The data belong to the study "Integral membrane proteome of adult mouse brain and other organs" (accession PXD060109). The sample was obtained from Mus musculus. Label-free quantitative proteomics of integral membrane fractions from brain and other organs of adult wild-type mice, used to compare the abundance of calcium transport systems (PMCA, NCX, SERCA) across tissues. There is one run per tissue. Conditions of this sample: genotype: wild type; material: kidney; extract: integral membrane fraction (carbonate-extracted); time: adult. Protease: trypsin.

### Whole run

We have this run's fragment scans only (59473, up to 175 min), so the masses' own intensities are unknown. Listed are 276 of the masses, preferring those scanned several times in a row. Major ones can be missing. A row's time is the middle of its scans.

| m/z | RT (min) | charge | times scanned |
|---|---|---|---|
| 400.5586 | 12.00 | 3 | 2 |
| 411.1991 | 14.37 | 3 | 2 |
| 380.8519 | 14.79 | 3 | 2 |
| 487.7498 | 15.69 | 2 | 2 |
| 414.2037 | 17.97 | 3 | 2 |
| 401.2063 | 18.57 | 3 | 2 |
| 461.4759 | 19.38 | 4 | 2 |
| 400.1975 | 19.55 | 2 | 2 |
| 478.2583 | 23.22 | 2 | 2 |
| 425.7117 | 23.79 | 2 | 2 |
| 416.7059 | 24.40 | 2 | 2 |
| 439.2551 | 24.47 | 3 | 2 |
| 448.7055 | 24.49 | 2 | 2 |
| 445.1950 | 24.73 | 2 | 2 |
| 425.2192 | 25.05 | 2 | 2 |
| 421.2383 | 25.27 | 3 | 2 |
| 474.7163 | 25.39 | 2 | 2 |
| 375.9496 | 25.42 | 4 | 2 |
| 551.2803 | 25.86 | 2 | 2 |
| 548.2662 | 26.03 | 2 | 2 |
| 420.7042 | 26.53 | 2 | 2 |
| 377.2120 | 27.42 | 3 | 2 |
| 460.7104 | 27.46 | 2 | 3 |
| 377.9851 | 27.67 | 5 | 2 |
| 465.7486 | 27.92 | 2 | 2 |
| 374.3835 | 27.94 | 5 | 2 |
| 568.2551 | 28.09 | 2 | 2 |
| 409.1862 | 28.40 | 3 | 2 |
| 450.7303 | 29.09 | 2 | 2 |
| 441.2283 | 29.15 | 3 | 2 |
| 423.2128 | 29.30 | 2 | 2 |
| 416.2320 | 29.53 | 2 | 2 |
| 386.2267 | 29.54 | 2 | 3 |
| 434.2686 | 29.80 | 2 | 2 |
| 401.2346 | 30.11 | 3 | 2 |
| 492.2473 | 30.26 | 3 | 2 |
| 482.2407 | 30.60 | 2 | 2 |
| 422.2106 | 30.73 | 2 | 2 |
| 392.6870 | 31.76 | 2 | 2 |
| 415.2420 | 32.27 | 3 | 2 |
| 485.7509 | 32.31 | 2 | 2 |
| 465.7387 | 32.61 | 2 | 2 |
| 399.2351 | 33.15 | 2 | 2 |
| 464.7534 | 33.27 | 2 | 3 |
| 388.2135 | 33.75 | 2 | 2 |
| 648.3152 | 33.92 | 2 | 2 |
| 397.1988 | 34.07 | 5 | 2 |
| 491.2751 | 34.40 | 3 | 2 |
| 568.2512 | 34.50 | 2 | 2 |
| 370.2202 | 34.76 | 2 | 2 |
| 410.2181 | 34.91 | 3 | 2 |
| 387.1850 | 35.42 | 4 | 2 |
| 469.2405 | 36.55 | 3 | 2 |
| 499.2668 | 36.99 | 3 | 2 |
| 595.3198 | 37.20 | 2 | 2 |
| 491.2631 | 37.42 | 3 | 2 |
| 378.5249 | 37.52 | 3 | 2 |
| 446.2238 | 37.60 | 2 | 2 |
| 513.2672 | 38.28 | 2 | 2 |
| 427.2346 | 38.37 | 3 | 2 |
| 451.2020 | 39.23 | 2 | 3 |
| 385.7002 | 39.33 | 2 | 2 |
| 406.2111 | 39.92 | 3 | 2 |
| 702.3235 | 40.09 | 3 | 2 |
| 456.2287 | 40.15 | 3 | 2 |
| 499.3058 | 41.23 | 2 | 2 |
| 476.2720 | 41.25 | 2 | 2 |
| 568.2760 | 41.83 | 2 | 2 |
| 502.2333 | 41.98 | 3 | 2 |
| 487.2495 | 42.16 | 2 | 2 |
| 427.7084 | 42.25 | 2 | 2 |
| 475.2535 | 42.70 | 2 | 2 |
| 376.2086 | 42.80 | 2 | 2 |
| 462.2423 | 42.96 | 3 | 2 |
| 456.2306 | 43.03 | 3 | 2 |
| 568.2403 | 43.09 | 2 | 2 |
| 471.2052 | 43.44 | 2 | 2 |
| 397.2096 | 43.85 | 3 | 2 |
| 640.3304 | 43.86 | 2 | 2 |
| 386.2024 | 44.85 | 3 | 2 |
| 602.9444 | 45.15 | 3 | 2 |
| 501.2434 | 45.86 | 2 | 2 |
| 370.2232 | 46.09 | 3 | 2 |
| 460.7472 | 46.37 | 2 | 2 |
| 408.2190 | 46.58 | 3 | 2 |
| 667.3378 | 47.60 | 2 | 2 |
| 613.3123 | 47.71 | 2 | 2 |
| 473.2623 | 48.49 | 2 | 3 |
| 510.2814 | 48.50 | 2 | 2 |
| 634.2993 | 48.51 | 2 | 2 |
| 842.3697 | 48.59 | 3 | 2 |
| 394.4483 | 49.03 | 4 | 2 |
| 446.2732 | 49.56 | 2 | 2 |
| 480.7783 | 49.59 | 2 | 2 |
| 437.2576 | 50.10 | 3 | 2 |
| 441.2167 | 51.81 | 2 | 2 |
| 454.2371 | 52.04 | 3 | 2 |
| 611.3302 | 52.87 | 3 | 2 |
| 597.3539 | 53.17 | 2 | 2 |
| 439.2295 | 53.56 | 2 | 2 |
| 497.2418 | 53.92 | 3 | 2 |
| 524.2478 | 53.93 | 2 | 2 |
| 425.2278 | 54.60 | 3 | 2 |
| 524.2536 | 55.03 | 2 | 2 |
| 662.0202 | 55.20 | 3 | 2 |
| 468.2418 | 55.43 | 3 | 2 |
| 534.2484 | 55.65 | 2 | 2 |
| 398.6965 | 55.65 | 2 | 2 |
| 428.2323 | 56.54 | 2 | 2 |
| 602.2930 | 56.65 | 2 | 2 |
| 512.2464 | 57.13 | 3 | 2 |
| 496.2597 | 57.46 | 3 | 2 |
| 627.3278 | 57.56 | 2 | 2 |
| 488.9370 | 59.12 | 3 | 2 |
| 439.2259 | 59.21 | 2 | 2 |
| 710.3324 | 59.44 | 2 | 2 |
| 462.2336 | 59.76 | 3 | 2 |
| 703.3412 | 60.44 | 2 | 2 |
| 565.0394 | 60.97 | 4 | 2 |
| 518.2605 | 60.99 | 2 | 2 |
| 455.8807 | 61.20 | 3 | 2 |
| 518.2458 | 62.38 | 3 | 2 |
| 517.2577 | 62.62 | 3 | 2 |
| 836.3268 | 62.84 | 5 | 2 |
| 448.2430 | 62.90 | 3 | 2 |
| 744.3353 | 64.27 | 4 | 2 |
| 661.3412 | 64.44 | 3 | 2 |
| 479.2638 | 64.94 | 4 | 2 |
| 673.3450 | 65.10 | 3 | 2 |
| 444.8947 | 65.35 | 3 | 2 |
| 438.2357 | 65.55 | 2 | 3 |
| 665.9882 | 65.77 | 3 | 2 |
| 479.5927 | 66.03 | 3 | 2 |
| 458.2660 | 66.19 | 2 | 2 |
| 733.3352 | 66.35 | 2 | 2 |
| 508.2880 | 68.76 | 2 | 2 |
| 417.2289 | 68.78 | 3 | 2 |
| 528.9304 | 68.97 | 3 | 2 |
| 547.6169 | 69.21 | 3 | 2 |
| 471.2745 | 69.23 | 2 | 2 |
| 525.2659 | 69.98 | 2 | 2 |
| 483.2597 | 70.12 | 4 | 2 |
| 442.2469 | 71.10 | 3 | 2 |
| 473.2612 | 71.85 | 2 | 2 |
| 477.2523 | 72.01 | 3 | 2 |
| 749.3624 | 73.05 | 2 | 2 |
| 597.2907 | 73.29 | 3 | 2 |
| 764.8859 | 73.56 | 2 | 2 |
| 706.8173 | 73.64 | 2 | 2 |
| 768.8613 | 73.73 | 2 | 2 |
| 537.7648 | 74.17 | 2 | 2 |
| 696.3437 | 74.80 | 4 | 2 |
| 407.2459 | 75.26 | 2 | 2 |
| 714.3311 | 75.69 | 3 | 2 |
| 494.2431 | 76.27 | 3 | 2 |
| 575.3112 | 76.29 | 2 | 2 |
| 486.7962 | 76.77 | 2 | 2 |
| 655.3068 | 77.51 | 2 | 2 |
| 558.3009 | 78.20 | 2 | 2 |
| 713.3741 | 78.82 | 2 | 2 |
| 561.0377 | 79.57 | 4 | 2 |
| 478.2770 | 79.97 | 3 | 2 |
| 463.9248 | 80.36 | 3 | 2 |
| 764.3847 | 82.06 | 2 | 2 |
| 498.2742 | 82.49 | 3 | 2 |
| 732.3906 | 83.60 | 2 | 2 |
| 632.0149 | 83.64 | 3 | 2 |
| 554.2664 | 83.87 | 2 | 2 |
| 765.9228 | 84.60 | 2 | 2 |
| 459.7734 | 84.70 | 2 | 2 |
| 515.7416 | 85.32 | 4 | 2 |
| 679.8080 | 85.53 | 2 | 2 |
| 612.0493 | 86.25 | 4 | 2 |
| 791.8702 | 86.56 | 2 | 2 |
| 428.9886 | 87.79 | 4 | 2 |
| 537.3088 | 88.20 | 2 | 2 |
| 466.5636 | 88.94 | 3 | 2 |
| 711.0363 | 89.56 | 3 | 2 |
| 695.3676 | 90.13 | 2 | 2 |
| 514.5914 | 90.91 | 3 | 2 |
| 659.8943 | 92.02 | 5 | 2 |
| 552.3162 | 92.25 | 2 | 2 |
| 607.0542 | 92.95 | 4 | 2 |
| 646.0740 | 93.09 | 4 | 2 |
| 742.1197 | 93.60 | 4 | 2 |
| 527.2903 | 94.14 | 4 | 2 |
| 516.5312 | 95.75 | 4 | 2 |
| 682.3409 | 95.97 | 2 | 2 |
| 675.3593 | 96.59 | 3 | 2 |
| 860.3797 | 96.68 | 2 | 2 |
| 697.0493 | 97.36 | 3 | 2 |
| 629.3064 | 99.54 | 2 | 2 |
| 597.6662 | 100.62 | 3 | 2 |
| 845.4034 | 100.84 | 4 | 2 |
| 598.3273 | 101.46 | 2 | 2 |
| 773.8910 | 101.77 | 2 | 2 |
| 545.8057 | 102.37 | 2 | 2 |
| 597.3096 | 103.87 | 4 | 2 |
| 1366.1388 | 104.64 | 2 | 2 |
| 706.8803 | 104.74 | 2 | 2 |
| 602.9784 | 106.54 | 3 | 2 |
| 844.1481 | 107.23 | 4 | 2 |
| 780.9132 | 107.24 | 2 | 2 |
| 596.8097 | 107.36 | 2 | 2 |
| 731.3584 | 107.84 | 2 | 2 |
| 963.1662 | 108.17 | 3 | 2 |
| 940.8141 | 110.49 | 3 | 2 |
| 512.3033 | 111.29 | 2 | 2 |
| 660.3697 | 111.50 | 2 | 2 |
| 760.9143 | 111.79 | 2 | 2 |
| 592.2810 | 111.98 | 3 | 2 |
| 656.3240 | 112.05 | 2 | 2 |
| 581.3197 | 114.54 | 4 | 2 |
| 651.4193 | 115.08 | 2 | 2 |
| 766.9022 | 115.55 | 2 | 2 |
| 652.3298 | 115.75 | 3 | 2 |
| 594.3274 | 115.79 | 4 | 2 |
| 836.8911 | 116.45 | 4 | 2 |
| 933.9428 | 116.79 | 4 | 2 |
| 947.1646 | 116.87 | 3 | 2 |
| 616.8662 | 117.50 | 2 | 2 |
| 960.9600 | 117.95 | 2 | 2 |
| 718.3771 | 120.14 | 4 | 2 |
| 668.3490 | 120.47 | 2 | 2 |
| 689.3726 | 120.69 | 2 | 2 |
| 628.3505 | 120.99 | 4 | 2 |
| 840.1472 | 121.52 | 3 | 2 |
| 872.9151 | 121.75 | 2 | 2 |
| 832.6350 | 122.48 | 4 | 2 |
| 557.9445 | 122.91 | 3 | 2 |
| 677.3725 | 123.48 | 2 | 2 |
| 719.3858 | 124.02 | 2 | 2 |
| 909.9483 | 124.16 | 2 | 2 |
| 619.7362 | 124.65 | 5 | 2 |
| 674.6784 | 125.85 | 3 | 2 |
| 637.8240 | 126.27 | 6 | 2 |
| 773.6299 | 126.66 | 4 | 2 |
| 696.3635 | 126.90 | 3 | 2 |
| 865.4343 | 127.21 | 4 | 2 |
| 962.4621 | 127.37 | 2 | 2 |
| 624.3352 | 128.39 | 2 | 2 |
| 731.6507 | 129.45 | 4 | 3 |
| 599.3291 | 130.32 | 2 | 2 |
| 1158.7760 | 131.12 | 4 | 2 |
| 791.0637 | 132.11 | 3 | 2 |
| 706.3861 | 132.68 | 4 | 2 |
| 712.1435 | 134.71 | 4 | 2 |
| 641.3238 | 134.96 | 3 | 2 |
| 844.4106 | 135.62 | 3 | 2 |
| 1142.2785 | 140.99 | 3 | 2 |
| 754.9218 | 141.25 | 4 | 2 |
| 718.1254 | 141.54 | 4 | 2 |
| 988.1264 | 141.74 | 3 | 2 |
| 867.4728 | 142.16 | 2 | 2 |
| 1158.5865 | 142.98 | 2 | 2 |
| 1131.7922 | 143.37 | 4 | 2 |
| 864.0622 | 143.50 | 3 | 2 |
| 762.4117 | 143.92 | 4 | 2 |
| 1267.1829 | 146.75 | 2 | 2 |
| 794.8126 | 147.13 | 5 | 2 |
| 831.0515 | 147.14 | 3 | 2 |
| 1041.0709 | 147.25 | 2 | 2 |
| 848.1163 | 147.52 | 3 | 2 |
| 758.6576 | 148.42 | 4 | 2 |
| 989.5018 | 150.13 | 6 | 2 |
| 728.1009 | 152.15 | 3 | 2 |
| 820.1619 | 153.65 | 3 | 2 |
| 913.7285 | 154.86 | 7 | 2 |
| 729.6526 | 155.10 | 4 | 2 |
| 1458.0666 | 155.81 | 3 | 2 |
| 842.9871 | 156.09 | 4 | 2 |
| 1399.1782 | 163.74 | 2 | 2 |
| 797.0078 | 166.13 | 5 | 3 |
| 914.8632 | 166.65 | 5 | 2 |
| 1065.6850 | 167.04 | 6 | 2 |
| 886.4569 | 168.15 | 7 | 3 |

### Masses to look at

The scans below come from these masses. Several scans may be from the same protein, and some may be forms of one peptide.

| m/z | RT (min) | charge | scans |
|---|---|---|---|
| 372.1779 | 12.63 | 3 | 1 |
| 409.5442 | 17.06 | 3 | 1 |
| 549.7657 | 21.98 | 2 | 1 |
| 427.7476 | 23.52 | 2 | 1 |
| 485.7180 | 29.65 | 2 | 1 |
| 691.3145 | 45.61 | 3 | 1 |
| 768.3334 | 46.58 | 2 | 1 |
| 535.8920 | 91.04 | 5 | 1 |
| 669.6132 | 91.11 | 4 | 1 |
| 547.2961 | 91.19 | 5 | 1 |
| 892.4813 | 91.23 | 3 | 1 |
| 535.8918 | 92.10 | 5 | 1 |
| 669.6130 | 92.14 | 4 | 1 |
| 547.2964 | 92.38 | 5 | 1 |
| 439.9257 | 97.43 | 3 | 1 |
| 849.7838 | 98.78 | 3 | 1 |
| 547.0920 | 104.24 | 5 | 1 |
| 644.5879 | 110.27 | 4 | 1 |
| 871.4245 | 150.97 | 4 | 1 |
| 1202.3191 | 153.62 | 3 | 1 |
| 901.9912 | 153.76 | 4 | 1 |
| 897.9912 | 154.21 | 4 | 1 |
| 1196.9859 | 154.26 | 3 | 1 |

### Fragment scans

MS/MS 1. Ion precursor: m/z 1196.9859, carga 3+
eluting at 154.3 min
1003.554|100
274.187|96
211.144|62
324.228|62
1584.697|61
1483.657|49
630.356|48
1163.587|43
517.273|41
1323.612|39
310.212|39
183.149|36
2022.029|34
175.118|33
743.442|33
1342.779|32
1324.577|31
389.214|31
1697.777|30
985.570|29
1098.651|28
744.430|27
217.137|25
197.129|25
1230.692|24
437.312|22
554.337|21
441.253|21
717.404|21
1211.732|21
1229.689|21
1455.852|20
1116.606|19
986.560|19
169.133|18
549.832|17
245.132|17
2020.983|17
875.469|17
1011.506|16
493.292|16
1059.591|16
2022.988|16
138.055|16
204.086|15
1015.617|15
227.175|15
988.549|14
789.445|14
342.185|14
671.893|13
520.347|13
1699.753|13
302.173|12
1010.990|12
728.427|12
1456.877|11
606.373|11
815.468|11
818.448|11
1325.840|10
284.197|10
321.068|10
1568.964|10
What it could be:
* MLPVLYTGLAGLLLLPLLLTC(cam)C(cam)C(cam)PYLLQDVR [99%]
Ion assignments:
169.133: internal PV-CO
175.118: y1
183.149: internal LP-CO
197.129: internal PV
211.144: internal LP
217.137: a2
227.175: internal LL
245.132: b2
274.187: y2
284.197: internal GLL
310.212: internal LPV
321.068: internal C(cam)C(cam)
324.228: internal LLP
342.185: b3
389.214: y3
437.312: internal LLLP
441.253: b4
517.273: y4
554.337: b5
630.356: y5
717.404: b6
743.442: y6
818.448: b7
875.469: b8
988.549: b9
1003.554: y8
1059.591: b10
1116.606: b11
1163.587: y9
1229.689: b12
1230.692: b12 isotope
1323.612: y10
1342.779: b13
1455.852: b14
1483.657: y11
1584.697: y12
1697.777: y13
2020.983: y16

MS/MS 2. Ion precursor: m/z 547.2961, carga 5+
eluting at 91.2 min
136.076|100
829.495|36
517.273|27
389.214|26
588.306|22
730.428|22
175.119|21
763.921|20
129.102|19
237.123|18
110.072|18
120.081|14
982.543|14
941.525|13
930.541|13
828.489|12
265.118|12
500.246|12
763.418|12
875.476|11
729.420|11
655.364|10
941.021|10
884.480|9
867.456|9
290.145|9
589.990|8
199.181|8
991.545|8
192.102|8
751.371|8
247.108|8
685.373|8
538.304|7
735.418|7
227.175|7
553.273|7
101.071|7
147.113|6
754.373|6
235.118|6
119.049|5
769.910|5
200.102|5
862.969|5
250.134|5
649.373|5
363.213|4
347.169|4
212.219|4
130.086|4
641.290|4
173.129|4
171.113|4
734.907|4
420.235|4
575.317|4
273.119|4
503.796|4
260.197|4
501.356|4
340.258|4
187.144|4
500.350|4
What it could be:
* KTPH(cam)KPFLLFRDETLTYAQVDR [20%]
* KTPHK(cam)PFLLFRDETLTYAQVDR [15%]
Ion assignments (top candidate):
101.071: Q immonium
110.072: H immonium
120.081: F immonium
136.076: Y immonium
175.119: y1
199.181: internal LL-CO
200.102: internal AQ
227.175: internal LL
237.123: internal TY-CO
247.108: internal TY-H2O
250.134: y4-H2O++
265.118: internal TY
273.119: y2-NH3
290.145: y2
389.214: y3
420.235: internal PH(cam)K
500.246: y4-NH3
503.796: b8++
517.273: y4
588.306: y5
589.990: b14+++
649.373: b5
751.371: y6
884.480: b14++
941.021: b15++
941.525: b15++ isotope
982.543: b16-H2O++
991.545: b16++

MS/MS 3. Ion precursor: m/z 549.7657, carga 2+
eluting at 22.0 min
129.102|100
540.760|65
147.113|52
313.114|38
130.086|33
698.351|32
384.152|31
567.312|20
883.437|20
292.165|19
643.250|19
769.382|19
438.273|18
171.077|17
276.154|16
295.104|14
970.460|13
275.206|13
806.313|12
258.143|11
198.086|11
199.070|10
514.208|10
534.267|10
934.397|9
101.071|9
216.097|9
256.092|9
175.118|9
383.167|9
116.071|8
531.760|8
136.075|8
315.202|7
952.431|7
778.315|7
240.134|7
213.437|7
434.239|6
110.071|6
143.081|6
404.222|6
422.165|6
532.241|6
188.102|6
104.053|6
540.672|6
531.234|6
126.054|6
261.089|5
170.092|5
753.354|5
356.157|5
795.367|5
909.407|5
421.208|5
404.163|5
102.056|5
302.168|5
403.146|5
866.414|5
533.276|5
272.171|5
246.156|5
What it could be:
* QSNAMEYKK [99%]
Ion assignments:
101.071: a1
102.056: E immonium
104.053: M immonium
129.102: y1-H2O
130.086: y1-NH3
136.075: Y immonium
147.113: y1
188.102: a2
198.086: b2-H2O
199.070: b2-NH3
216.097: b2
261.089: internal ME
275.206: y2
292.165: internal YK
313.114: b3-NH3
383.167: b4-H2O
384.152: b4-NH3
421.208: internal EYK
438.273: y3
514.208: b5-H2O
540.760: prec-H2O++
567.312: y4
643.250: b6-H2O
698.351: y5
769.382: y6
806.313: b7-H2O
866.414: y7-NH3
883.437: y7
934.397: b8-H2O
952.431: b8
970.460: y8

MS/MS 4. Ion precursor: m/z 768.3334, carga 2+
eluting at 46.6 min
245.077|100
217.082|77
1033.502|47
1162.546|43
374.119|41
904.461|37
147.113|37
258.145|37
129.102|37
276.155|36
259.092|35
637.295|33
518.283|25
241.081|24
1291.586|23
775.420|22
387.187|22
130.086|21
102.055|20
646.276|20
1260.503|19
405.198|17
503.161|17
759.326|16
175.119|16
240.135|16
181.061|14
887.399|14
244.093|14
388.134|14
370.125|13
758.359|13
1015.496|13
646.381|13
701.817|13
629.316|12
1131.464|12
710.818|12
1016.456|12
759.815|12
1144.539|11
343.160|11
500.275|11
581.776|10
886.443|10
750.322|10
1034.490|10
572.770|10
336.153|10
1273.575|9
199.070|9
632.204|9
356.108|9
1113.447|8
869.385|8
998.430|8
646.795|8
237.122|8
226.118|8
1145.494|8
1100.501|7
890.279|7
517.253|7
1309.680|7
What it could be:
* DEEEEEEKLEEK [99%]
Ion assignments:
102.055: E immonium
129.102: y1-H2O
130.086: y1-NH3
147.113: y1
217.082: a2
241.081: internal EE-H2O
245.077: b2
258.145: y2-H2O
259.092: internal EE
276.155: y2
356.108: b3-H2O
370.125: internal EEE-H2O
374.119: b3
387.187: y3-H2O
388.134: internal EEE
405.198: y3
500.275: y4-H2O
503.161: b4
517.253: y8++
518.283: y4
572.770: y9-H2O++
581.776: y9++
632.204: b5
637.295: y10-H2O++
646.381: y5
701.817: y11-H2O++
710.818: y11++
759.326: prec-H2O++
759.815: prec-NH3++
775.420: y6
886.443: y7-H2O
904.461: y7
1015.496: y8-H2O
1033.502: y8
1113.447: b9-H2O
1131.464: b9
1144.539: y9-H2O
1162.546: y9
1260.503: b10
1273.575: y10-H2O
1291.586: y10

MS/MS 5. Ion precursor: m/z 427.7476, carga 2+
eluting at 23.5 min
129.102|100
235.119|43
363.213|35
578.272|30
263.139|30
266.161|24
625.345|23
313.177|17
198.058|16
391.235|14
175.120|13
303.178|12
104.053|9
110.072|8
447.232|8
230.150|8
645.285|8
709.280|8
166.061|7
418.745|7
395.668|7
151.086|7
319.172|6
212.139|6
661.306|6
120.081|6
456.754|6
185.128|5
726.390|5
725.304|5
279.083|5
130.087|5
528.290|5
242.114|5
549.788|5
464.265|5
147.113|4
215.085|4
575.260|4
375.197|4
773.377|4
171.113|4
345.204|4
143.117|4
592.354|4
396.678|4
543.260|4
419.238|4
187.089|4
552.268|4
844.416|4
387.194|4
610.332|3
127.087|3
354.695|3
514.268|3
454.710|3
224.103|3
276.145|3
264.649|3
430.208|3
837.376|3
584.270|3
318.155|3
What it could be:
* KTPHKPF [99%]
Ion assignments:
110.072: H immonium
120.081: F immonium
212.139: b2-H2O
230.150: b2
263.139: y2
264.649: y4++
313.177: y5++
345.204: b6++
354.695: y6-H2O++
363.213: internal PHK
391.235: y3
418.745: prec-H2O++
419.238: prec-NH3++
447.232: b4-NH3
464.265: b4
528.290: y4
592.354: b5
625.345: y5
726.390: y6

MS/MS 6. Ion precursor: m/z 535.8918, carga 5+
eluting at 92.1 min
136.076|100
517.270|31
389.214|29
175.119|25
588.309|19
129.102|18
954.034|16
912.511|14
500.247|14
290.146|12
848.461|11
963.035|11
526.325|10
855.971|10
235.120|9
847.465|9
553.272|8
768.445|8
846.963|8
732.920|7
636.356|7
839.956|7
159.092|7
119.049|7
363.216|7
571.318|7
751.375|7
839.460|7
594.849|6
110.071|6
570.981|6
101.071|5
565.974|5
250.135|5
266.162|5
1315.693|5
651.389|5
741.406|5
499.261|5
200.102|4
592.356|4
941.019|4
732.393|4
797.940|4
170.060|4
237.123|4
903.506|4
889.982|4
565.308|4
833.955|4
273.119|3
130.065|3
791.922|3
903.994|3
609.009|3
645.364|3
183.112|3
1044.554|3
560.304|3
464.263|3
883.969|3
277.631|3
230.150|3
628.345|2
Against scan 5, this peptide measures about 1820.94 Da heavier. Recurring here: scan 5's b2, b4 and b5.
What it could be:
* KTPHKPFLLFRDETLTYAQVDR [99%]
Ion assignments:
101.071: Q immonium
110.071: H immonium
136.076: Y immonium
175.119: y1
200.102: internal AQ
230.150: b2
235.120: internal PH
250.135: y4-H2O++
266.162: internal HK
273.119: y2-NH3
290.146: y2
363.216: internal PHK
389.214: y3
464.263: b4
499.261: y4-H2O
500.247: y4-NH3
517.270: y4
570.981: b14+++
571.318: b14+++ isotope
588.309: y5
592.356: b5
751.375: y6
846.963: b14-H2O++
847.465: b14-H2O++ isotope
855.971: b14++
903.506: b15-H2O++
903.994: b15-NH3++
912.511: b15++
954.034: b16-H2O++
963.035: b16++

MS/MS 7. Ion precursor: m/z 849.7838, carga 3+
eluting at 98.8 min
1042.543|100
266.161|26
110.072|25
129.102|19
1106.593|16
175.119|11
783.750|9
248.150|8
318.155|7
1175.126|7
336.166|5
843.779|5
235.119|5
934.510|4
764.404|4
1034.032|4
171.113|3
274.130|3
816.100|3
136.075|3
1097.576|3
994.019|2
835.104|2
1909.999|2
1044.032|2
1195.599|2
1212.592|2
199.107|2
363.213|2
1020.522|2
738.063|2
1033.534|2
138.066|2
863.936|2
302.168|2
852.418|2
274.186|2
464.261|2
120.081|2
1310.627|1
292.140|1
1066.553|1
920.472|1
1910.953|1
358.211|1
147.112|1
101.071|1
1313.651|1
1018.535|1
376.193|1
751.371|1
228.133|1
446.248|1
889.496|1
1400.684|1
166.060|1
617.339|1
Compared with scan 6, this peptide measures about 128.09 Da lighter. The peaks in common include scan 6's y1 and y6. Shifted by that mass: scan 6's b4 to 336.166 (b3 here), b5 to 464.261 (b4 here).
What it could be:
* TPHKPFLLFRDETLTYAQVDR [99%]
Ion assignments:
101.071: Q immonium
110.072: H immonium
120.081: F immonium
136.075: Y immonium
171.113: a2
175.119: y1
199.107: b2
228.133: internal QV
235.119: internal PH
266.161: internal HK
318.155: b3-H2O
336.166: b3
358.211: internal PFL
363.213: internal PHK
376.193: y6++
446.248: b4-H2O
464.261: b4
738.063: y18+++
751.371: y6
783.750: y19+++
816.100: y20+++
843.779: prec-H2O+++
852.418: y7
863.936: y14++
920.472: y15++
994.019: y16++
1033.534: y17-H2O++
1034.032: y17-NH3++
1042.543: y17++
1066.553: y9
1097.576: y18-H2O++
1106.593: y18++
1175.126: y19++
1195.599: y10
1310.627: y11

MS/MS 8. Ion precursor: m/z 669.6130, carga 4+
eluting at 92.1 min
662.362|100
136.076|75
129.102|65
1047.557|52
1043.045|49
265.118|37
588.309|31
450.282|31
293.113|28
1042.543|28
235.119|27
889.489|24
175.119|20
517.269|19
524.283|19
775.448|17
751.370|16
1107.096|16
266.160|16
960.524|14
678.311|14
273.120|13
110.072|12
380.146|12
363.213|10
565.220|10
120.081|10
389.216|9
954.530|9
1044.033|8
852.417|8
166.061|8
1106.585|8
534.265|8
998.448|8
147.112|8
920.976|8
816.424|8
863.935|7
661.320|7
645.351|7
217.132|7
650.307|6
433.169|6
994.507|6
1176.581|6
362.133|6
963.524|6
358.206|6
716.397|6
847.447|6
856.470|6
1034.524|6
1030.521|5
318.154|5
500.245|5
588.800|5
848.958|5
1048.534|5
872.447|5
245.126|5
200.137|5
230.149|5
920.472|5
The same neutral mass as scan 6, at another charge and at about the same time. The peaks in common include that scan's b2, y1, y3, y4, y5 and y6.
What it could be:
* KTPHKPFLLFRDETLTYAQVDR [99%]
Ion assignments:
110.072: H immonium
120.081: F immonium
136.076: Y immonium
175.119: y1
230.149: b2
273.120: y2-NH3
363.213: internal PHK
389.216: y3
500.245: y4-NH3
517.269: y4
588.309: y5
751.370: y6
847.447: b14-NH3++
852.417: y7
863.935: y14++
920.472: y15++
920.976: y15++ isotope
954.530: b16-NH3++
1042.543: y17++
1043.045: y17++ isotope
1048.534: y9-H2O
1106.585: y18++
1107.096: y18++ isotope

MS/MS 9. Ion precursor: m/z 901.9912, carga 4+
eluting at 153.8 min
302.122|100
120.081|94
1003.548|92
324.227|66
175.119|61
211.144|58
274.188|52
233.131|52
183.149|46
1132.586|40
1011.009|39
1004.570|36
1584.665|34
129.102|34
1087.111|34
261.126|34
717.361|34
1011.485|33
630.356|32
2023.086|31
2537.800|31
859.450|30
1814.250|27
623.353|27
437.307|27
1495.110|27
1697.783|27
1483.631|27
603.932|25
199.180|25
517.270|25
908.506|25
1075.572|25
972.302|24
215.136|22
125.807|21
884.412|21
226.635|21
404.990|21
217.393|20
Compared with scan 1, the neutral mass is about 16.00 Da heavier. The peaks in common include that scan's y1, y2, y4, y5, y8, y11, y12 and y13. Moved by the same mass: scan 1's b2 to 261.126, b10 to 1075.572, b11 to 1132.586.
What it could be:
* M(ox)LPVLYTGLAGLLLLPLLLTC(cam)C(cam)C(cam)PYLLQDVR [90%]
Ion assignments:
175.119: y1
233.131: a2
261.126: b2
274.188: y2
324.227: internal LLP
437.307: internal LLLP
517.270: y4
630.356: y5
1003.548: y8
1011.009: y16++
1075.572: b10
1132.586: b11
1483.631: y11
1584.665: y12
1697.783: y13

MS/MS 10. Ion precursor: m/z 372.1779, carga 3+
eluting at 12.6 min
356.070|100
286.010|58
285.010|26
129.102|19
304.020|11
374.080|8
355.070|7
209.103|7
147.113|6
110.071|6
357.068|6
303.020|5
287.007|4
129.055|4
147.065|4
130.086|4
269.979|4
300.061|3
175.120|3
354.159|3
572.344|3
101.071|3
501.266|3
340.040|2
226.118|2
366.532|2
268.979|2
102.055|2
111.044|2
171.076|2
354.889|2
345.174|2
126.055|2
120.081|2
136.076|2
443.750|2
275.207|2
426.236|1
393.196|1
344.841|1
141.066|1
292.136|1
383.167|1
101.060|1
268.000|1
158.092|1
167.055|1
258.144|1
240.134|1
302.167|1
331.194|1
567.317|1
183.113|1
Against scan 3, this peptide measures about 16.00 Da heavier. The peaks in common include that scan's y1, y2 and y4.
What it could be:
* QSNAM(ox)EYKK [90%]
Ion assignments:
101.071: a1
102.055: E immonium
129.102: y1-H2O
130.086: y1-NH3
136.076: Y immonium
147.113: y1
275.207: y2
383.167: b4-H2O
393.196: y6++
567.317: y4

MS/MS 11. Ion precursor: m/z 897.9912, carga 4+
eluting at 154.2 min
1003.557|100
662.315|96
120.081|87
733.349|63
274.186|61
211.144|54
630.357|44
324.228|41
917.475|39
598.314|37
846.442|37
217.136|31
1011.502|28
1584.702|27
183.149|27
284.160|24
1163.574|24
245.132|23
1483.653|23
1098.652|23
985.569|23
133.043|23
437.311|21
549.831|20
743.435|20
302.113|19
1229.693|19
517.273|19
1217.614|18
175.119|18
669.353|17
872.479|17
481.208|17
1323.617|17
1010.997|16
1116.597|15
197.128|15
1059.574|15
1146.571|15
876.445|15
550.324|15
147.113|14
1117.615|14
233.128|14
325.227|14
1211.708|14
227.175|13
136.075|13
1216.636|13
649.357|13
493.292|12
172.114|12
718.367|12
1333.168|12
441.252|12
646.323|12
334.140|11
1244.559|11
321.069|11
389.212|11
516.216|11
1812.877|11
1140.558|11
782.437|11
Same neutral mass as scan 1, in a different charge state and at about the same time. The peaks in common include that scan's y4, y5, y6, y8, y9, y10, y11 and y12.
What it could be:
* MLPVLYTGLAGLLLLPLLLTC(cam)C(cam)C(cam)PYLLQDVR [99%]
Ion assignments:
133.043: C(cam) immonium
136.075: Y immonium
175.119: y1
183.149: internal LP-CO
197.128: internal PV
211.144: internal LP
217.136: a2
227.175: internal LL
245.132: b2
274.186: y2
321.069: internal C(cam)C(cam)
324.228: internal LLP
389.212: y3
437.311: internal LLLP
441.252: b4
517.273: y4
630.357: y5
662.315: y10++
743.435: y6
1003.557: y8
1010.997: y16++
1011.502: y16++ isotope
1059.574: b10
1116.597: b11
1146.571: y9-NH3
1163.574: y9
1211.708: b12-H2O
1229.693: b12
1323.617: y10
1483.653: y11
1584.702: y12

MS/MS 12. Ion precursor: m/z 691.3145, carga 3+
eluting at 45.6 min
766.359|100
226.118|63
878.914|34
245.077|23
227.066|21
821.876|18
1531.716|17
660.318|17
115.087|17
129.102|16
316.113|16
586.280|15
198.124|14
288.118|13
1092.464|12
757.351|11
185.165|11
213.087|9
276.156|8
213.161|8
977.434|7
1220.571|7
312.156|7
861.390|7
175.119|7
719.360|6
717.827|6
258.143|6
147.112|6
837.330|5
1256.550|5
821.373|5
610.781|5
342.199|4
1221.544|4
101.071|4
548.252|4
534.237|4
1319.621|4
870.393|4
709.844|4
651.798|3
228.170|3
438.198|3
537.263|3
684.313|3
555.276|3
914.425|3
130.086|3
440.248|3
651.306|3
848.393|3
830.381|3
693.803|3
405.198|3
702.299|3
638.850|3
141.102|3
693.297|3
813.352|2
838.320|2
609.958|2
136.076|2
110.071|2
What it could be:
* (fo)-TDAPQPDVKDEEGKEEEK [85%]
Ion assignments:
101.071: Q immonium
129.102: y1-H2O
130.086: y1-NH3
147.112: y1
198.124: internal PQ-CO
213.087: internal PD
226.118: internal PQ
227.066: b2-H2O
228.170: internal VK
245.077: b2
258.143: y2-H2O
276.156: y2
288.118: a3
312.156: internal PDV
316.113: b3
405.198: y3
438.198: internal PQPD
440.248: internal PDVK
534.237: y4
537.263: internal PQPDV
548.252: b10++
555.276: internal PDVKD
586.280: y15+++
609.958: y16+++
610.781: y10++
651.306: y11-H2O++
651.798: y11-NH3++
660.318: y11++
717.827: y12++
719.360: y6
757.351: y13-H2O++
766.359: y13++
821.373: y14-H2O++
821.876: y14-NH3++
830.381: y14++
848.393: y7
870.393: y15-NH3++
878.914: y15++
914.425: y16++
977.434: y8
1092.464: y9
1220.571: y10
1319.621: y11
1531.716: y13

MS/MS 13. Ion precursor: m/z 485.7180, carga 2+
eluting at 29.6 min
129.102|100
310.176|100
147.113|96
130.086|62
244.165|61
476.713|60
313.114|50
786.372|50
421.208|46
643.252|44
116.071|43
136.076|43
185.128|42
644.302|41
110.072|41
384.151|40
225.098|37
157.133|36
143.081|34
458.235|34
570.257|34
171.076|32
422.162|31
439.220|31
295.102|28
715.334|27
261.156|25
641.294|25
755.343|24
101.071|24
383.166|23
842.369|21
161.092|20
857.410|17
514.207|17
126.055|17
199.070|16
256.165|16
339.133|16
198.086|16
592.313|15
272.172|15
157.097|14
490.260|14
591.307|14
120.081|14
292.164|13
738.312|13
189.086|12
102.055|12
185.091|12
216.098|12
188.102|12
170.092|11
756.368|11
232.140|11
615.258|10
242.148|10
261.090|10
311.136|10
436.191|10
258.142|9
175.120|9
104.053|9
Relative to scan 3, the neutral mass is about 128.10 Da lighter. Recurring here: that scan's b2 and y1. Shifted by that mass: scan 3's y3 to 310.176 (y2 here), y4 to 439.220 (y3 here), y5 to 570.257 (y4 here), y6 to 641.294 (y5 here), y7 to 755.343 (y6 here).
What it could be:
* QSNAMEYK [99%]
Ion assignments:
101.071: a1
102.055: E immonium
104.053: M immonium
129.102: y1-H2O
130.086: y1-NH3
136.076: Y immonium
147.113: y1
188.102: a2
198.086: b2-H2O
199.070: b2-NH3
216.098: b2
261.090: internal ME
292.164: y2-H2O
310.176: y2
313.114: b3-NH3
383.166: b4-H2O
384.151: b4-NH3
421.208: y3-H2O
439.220: y3
476.713: prec-H2O++
514.207: b5-H2O
570.257: y4
641.294: y5
643.252: b6-H2O
738.312: y6-NH3
755.343: y6
842.369: y7

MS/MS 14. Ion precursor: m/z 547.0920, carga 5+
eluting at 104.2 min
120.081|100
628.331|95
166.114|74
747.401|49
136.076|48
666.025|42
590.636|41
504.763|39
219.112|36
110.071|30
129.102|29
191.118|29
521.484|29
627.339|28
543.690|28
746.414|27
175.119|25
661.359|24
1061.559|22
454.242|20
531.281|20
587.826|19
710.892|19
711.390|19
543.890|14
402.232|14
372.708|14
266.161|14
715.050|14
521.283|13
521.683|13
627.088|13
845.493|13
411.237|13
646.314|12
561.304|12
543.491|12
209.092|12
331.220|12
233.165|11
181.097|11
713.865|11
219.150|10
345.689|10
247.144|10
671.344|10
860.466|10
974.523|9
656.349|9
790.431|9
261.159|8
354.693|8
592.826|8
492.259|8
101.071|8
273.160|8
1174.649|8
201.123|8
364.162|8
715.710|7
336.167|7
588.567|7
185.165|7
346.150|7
What it could be:
* (fo)-TPHKPFLLFRDETLTYAQVDRR [90%]
Ion assignments:
101.071: Q immonium
110.071: H immonium
120.081: F immonium
136.076: Y immonium
166.114: y2++
175.119: y1
209.092: b2-H2O
233.165: internal FL-CO
261.159: internal FL
266.161: internal HK
273.160: y4++
331.220: y2
336.167: a3
346.150: b3-H2O
364.162: b3
372.708: y6++
454.242: y7++
492.259: b4
504.763: y8++
521.283: y21^5
521.484: y21^5 isotope
521.683: y21^5 2nd isotope
543.491: prec-H2O^5
543.690: prec-NH3^5
543.890: prec-NH3^5 isotope
561.304: y9++
590.636: y14+++
628.331: y15+++
656.349: y5-NH3
666.025: y16+++
715.050: y17+++
747.401: y18+++

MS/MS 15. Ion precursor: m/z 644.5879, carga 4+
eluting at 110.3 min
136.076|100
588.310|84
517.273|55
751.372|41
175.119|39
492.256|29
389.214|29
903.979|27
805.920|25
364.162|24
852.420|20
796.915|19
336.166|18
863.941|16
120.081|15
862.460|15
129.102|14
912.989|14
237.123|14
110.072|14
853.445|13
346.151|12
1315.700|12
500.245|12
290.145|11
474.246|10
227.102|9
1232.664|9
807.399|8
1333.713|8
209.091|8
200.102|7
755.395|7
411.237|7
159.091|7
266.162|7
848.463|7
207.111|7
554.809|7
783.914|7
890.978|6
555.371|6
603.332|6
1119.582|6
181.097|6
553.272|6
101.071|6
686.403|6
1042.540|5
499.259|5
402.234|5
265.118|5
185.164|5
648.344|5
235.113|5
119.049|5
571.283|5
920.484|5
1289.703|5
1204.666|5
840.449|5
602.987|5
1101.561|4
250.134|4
What it could be: unassigned

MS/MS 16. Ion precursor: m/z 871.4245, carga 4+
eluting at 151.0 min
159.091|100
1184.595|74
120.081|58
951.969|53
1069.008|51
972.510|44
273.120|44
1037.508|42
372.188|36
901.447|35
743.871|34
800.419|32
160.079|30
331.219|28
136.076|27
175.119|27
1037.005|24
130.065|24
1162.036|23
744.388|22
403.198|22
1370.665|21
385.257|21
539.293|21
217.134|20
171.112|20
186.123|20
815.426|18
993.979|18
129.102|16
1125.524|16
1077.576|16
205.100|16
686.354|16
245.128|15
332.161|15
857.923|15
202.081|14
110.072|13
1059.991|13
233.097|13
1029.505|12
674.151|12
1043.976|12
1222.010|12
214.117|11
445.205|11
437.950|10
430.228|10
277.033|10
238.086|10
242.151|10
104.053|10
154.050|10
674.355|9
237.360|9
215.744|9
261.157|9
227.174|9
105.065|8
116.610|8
What it could be:
* MTPFSAIGLELWSM(ox)TSDIFFDNFIISGDRR [90%]
Ion assignments:
104.053: M immonium
120.081: F immonium
159.091: W immonium
171.112: internal IG
175.119: y1
205.100: a2
217.134: internal PF-CO
227.174: internal II
233.097: b2
242.151: internal AIG
245.128: internal PF
331.219: y2
332.161: internal PFS
403.198: internal PFSA
539.293: y9++
686.354: y6-NH3
743.871: y12++
800.419: y13++
857.923: y14++
901.447: y15++
951.969: y16++
1029.505: b10-H2O
1037.005: y18-CH4SO++
1037.508: y18-CH4SO++ isotope
1059.991: y18-H2O++
1069.008: y18++
1077.576: y9
1162.036: y19++

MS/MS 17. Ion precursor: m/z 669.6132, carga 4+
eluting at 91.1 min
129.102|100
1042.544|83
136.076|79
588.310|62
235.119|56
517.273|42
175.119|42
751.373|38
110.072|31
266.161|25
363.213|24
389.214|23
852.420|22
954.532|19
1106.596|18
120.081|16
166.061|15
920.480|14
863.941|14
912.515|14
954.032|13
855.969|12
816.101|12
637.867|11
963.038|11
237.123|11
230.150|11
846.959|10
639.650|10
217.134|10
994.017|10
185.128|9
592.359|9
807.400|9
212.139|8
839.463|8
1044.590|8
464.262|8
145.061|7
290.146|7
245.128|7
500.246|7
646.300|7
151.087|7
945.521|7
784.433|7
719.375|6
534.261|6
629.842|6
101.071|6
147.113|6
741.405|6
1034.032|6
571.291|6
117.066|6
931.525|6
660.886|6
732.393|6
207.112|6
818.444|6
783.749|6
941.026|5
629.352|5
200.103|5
The same precursor as scan 8. Shared peaks include that scan's y4, y5, y6, y7, y14++, y15++, y17++ and y18++.
What it could be:
* KTPHKPFLLFRDETLTYAQVDR [99%]
Ion assignments:
101.071: Q immonium
110.072: H immonium
120.081: F immonium
136.076: Y immonium
175.119: y1
200.103: internal AQ
212.139: b2-H2O
217.134: internal PF-CO
230.150: b2
235.119: internal PH
245.128: internal PF
266.161: internal HK
290.146: y2
363.213: internal PHK
389.214: y3
464.262: b4
500.246: y4-NH3
517.273: y4
588.310: y5
592.359: b5
751.373: y6
783.749: y19+++
807.400: y13++
816.101: y20+++
846.959: b14-H2O++
852.420: y7
855.969: b14++
863.941: y14++
912.515: b15++
920.480: y15++
954.032: b16-H2O++
954.532: b16-H2O++ isotope
963.038: b16++
994.017: y16++
1034.032: y17-NH3++
1042.544: y17++
1106.596: y18++

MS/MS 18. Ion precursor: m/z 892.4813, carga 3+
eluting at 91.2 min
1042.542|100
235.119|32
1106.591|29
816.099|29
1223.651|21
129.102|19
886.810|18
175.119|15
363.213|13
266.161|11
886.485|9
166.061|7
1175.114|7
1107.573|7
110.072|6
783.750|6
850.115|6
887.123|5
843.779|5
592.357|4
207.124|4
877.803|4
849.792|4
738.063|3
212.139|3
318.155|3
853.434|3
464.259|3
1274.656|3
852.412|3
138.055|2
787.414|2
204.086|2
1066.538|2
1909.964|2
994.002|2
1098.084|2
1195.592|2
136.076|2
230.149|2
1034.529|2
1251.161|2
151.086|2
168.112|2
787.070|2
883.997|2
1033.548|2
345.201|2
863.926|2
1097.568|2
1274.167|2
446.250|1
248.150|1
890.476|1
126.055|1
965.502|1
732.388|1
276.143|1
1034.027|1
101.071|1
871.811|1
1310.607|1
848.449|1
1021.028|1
Same neutral mass as scan 6, in a different charge state. Recurring here: scan 6's b2, b4, b5 and y1.
What it could be:
* KTPHKPFLLFRDETLTYAQVDR [99%]
Ion assignments:
101.071: Q immonium
110.072: H immonium
136.076: Y immonium
175.119: y1
207.124: internal PH-CO
212.139: b2-H2O
230.149: b2
235.119: internal PH
266.161: internal HK
363.213: internal PHK
446.250: b4-H2O
464.259: b4
592.357: b5
783.750: y19+++
816.099: y20+++
852.412: y7
863.926: y14++
886.485: prec-H2O+++
886.810: prec-NH3+++
965.502: y8
994.002: y16++
1033.548: y17-H2O++
1034.027: y17-NH3++
1034.529: y17-NH3++ isotope
1042.542: y17++
1066.538: y9
1097.568: y18-H2O++
1098.084: y18-NH3++
1106.591: y18++
1175.114: y19++
1195.592: y10
1223.651: y20++
1251.161: b21++
1274.167: y21++
1310.607: y11

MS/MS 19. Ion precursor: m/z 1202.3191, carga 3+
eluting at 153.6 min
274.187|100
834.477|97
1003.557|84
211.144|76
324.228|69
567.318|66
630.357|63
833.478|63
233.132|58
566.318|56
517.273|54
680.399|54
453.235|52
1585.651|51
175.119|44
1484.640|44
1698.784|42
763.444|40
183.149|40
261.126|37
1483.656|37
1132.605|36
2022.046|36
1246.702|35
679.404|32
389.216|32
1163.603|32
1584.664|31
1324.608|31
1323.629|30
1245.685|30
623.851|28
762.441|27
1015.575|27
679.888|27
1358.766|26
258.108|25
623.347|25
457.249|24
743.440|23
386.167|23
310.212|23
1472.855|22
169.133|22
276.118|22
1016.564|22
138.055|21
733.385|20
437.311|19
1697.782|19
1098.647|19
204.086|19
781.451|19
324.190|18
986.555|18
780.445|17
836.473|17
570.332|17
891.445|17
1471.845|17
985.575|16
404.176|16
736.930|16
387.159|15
Same neutral mass as scan 9, at another charge and at about the same time. Recurring here: scan 9's b11, y1, y2, y4, y5, y8, y11 and y13.
What it could be:
* M(ox)LPVLYTGLAGLLLLPLLLTC(cam)C(cam)C(cam)PYLLQDVR [99%]
Ion assignments:
175.119: y1
233.132: a2
261.126: b2
274.187: y2
310.212: internal LPV
324.228: internal LLP
389.216: y3
437.311: internal LLLP
457.249: b4
517.273: y4
570.332: b5
630.357: y5
743.440: y6
1003.557: y8
1132.605: b11
1245.685: b12
1323.629: y10
1358.766: b13
1483.656: y11
1697.782: y13

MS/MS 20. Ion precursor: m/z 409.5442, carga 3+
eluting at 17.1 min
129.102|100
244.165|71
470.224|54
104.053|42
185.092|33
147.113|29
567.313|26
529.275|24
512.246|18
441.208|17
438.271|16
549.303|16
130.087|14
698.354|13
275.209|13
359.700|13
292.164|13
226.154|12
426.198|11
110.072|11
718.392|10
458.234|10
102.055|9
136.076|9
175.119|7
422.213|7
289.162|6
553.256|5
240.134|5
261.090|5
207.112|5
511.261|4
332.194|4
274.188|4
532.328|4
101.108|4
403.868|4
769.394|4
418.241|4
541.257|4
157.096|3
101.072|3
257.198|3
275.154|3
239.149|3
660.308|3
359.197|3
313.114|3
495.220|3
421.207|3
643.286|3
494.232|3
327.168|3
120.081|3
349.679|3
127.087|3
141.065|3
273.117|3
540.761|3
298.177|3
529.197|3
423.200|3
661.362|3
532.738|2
Against scan 3, this peptide measures about 128.09 Da heavier. Shared peaks include that scan's y1, y2, y3, y4, y5 and y6.
What it could be:
* KQSNAMEYKK [99%]
Ion assignments:
101.072: Q immonium
101.108: a1
102.055: E immonium
104.053: M immonium
129.102: y1-H2O
130.087: y1-NH3
136.076: Y immonium
147.113: y1
239.149: b2-H2O
240.134: b2-NH3
257.198: y2-H2O
261.090: internal ME
273.117: internal SNA
275.154: y4-H2O++
275.209: y2
292.164: internal YK
327.168: b3-NH3
349.679: y5++
403.868: prec-NH3+++
421.207: internal EYK
438.271: y3
441.208: b4-NH3
458.234: b4
511.261: b5-H2O
512.246: b5-NH3
529.275: b5
540.761: b9++
541.257: y9-NH3++
549.303: y4-H2O
567.313: y4
643.286: b6-NH3
660.308: b6
698.354: y5
769.394: y6

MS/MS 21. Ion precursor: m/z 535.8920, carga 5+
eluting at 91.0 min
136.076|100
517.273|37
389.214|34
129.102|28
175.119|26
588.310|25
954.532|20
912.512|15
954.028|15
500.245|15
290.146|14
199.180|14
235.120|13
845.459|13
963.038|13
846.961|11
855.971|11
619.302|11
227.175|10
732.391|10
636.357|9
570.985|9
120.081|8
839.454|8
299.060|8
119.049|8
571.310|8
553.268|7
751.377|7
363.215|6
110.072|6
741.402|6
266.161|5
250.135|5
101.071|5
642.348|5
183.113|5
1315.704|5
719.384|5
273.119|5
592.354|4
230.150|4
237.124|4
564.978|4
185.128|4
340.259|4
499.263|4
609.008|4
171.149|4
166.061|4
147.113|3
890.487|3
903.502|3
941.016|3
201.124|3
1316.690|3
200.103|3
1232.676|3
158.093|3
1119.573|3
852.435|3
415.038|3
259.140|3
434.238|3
Same neutral mass as scan 17, in a different charge state and at about the same time. The peaks in common include that scan's b15++, b16++, y1, y2, y3, y4, y5 and y6.
What it could be:
* KTPHKPFLLFRDETLTYAQVDR [90%]
Ion assignments:
101.071: Q immonium
110.072: H immonium
120.081: F immonium
136.076: Y immonium
158.093: y1-NH3
175.119: y1
199.180: internal LL-CO
200.103: internal AQ
227.175: internal LL
230.150: b2
235.120: internal PH
250.135: y4-H2O++
259.140: y4++
266.161: internal HK
273.119: y2-NH3
290.146: y2
363.215: internal PHK
389.214: y3
499.263: y4-H2O
500.245: y4-NH3
517.273: y4
570.985: b14+++
588.310: y5
592.354: b5
751.377: y6
846.961: b14-H2O++
855.971: b14++
903.502: b15-H2O++
912.512: b15++
954.028: b16-H2O++
954.532: b16-NH3++
963.038: b16++

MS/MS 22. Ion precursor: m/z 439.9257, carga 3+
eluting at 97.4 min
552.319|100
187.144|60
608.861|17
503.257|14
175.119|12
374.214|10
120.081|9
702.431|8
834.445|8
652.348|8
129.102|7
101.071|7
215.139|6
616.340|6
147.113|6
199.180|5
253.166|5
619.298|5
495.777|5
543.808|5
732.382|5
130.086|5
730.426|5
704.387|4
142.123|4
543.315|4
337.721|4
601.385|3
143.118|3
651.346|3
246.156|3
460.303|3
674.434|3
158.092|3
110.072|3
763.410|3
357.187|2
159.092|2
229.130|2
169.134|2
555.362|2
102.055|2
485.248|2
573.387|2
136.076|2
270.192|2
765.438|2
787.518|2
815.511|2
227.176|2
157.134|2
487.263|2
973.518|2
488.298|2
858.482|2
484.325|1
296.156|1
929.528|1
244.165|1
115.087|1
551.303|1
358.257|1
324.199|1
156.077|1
What it could be:
* TILRAFLEQAR [99%]
Ion assignments:
101.071: Q immonium
102.055: E immonium
120.081: F immonium
158.092: y1-NH3
175.119: y1
187.144: a2
199.180: internal IL-CO
215.139: b2
227.176: internal IL
229.130: y2-NH3
246.156: y2
270.192: internal LR
357.187: y3-NH3
374.214: y3
484.325: b4
485.248: y4-H2O
487.263: y8-NH3++
488.298: internal LRAF
495.777: y8++
503.257: y4
543.315: y9-H2O++
543.808: y9-NH3++
552.319: y9++
555.362: b5
608.861: y10++
616.340: y5
674.434: a6
702.431: b6
763.410: y6
787.518: a7
815.511: b7
834.445: y7
973.518: y8-NH3

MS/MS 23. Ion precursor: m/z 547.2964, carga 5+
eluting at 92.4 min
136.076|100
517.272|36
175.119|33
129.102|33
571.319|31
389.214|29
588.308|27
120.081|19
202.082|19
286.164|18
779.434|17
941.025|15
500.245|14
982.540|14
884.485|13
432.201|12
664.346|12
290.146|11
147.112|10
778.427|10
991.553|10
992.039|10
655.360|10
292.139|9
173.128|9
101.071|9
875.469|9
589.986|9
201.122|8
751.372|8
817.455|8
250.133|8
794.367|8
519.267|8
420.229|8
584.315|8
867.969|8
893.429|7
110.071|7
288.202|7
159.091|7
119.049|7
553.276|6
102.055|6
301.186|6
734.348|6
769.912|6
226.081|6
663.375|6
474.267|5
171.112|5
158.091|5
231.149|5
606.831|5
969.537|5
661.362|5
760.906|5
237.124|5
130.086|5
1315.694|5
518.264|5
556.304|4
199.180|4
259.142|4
What it could be:
* KTPH(cam)KPFLLFRDETLTYAQVDR [15%]
* KTPHK(cam)PFLLFRDETLTYAQVDR [10%]
Ion assignments (top candidate):
101.071: Q immonium
102.055: E immonium
110.071: H immonium
120.081: F immonium
136.076: Y immonium
158.091: y1-NH3
175.119: y1
250.133: y4-H2O++
259.142: y4++
290.146: y2
292.139: internal PH(cam)
389.214: y3
500.245: y4-NH3
517.272: y4
556.304: b13+++
588.308: y5
589.986: b14+++
661.362: b16+++
734.348: y6-NH3
751.372: y6
875.469: b14-H2O++
884.485: b14++
941.025: b15++
982.540: b16-H2O++
991.553: b16++

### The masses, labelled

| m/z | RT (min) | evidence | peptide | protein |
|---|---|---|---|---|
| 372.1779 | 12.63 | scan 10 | QSNAM(ox)EYKK | Canx |
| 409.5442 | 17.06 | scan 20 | KQSNAMEYKK | Canx |
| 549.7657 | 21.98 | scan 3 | QSNAMEYKK | Canx |
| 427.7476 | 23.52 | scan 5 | KTPHKPF | Slc27a2 |
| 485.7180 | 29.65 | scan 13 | QSNAMEYK | Canx |
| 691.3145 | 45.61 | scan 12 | (fo)-TDAPQPDVKDEEGKEEEK | Canx |
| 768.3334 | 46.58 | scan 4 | DEEEEEEKLEEK | Canx |
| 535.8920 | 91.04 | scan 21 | KTPHKPFLLFRDETLTYAQVDR | Slc27a2 |
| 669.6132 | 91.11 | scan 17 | KTPHKPFLLFRDETLTYAQVDR | Slc27a2 |
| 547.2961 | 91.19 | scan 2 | KTPH(cam)KPFLLFRDETLTYAQVDR (only a guess) | Slc27a2, if the peptide is right |
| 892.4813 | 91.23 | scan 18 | KTPHKPFLLFRDETLTYAQVDR | Slc27a2 |
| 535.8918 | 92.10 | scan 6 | KTPHKPFLLFRDETLTYAQVDR | Slc27a2 |
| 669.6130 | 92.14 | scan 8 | KTPHKPFLLFRDETLTYAQVDR | Slc27a2 |
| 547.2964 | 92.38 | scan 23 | KTPH(cam)KPFLLFRDETLTYAQVDR (only a guess) | Slc27a2, if the peptide is right |
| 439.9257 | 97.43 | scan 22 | TILRAFLEQAR | Slc27a2 |
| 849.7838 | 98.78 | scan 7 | TPHKPFLLFRDETLTYAQVDR | Slc27a2 |
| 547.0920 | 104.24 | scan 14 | (fo)-TPHKPFLLFRDETLTYAQVDRR | Slc27a2 |
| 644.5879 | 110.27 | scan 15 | unknown | - |
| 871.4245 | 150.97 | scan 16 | MTPFSAIGLELWSM(ox)TSDIFFDNFIISGDRR | Canx |
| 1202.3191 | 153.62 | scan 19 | M(ox)LPVLYTGLAGLLLLPLLLTC(cam)C(cam)C(cam)PYLLQDVR | Slc27a2 |
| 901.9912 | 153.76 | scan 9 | M(ox)LPVLYTGLAGLLLLPLLLTC(cam)C(cam)C(cam)PYLLQDVR | Slc27a2 |
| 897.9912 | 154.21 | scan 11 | MLPVLYTGLAGLLLLPLLLTC(cam)C(cam)C(cam)PYLLQDVR | Slc27a2 |
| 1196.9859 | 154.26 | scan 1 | MLPVLYTGLAGLLLLPLLLTC(cam)C(cam)C(cam)PYLLQDVR | Slc27a2 |

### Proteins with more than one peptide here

- Scans 1, 5, 6, 7, 8, 9, 11, 14, 17, 18, 19, 21 and 22: 6 peptides of Long-chain fatty acid transport protein 2 (Slc27a2, O35488). These scans cover residues 1-31 and 54-87 of its 620 residues. Scans 2 and 23 may belong here too.
- Scans 3, 4, 10, 12, 13, 16 and 20: 6 peptides of Calnexin (Canx, P35564). These scans cover residues 417-446, 508-535 and 539-550 of its 591 residues.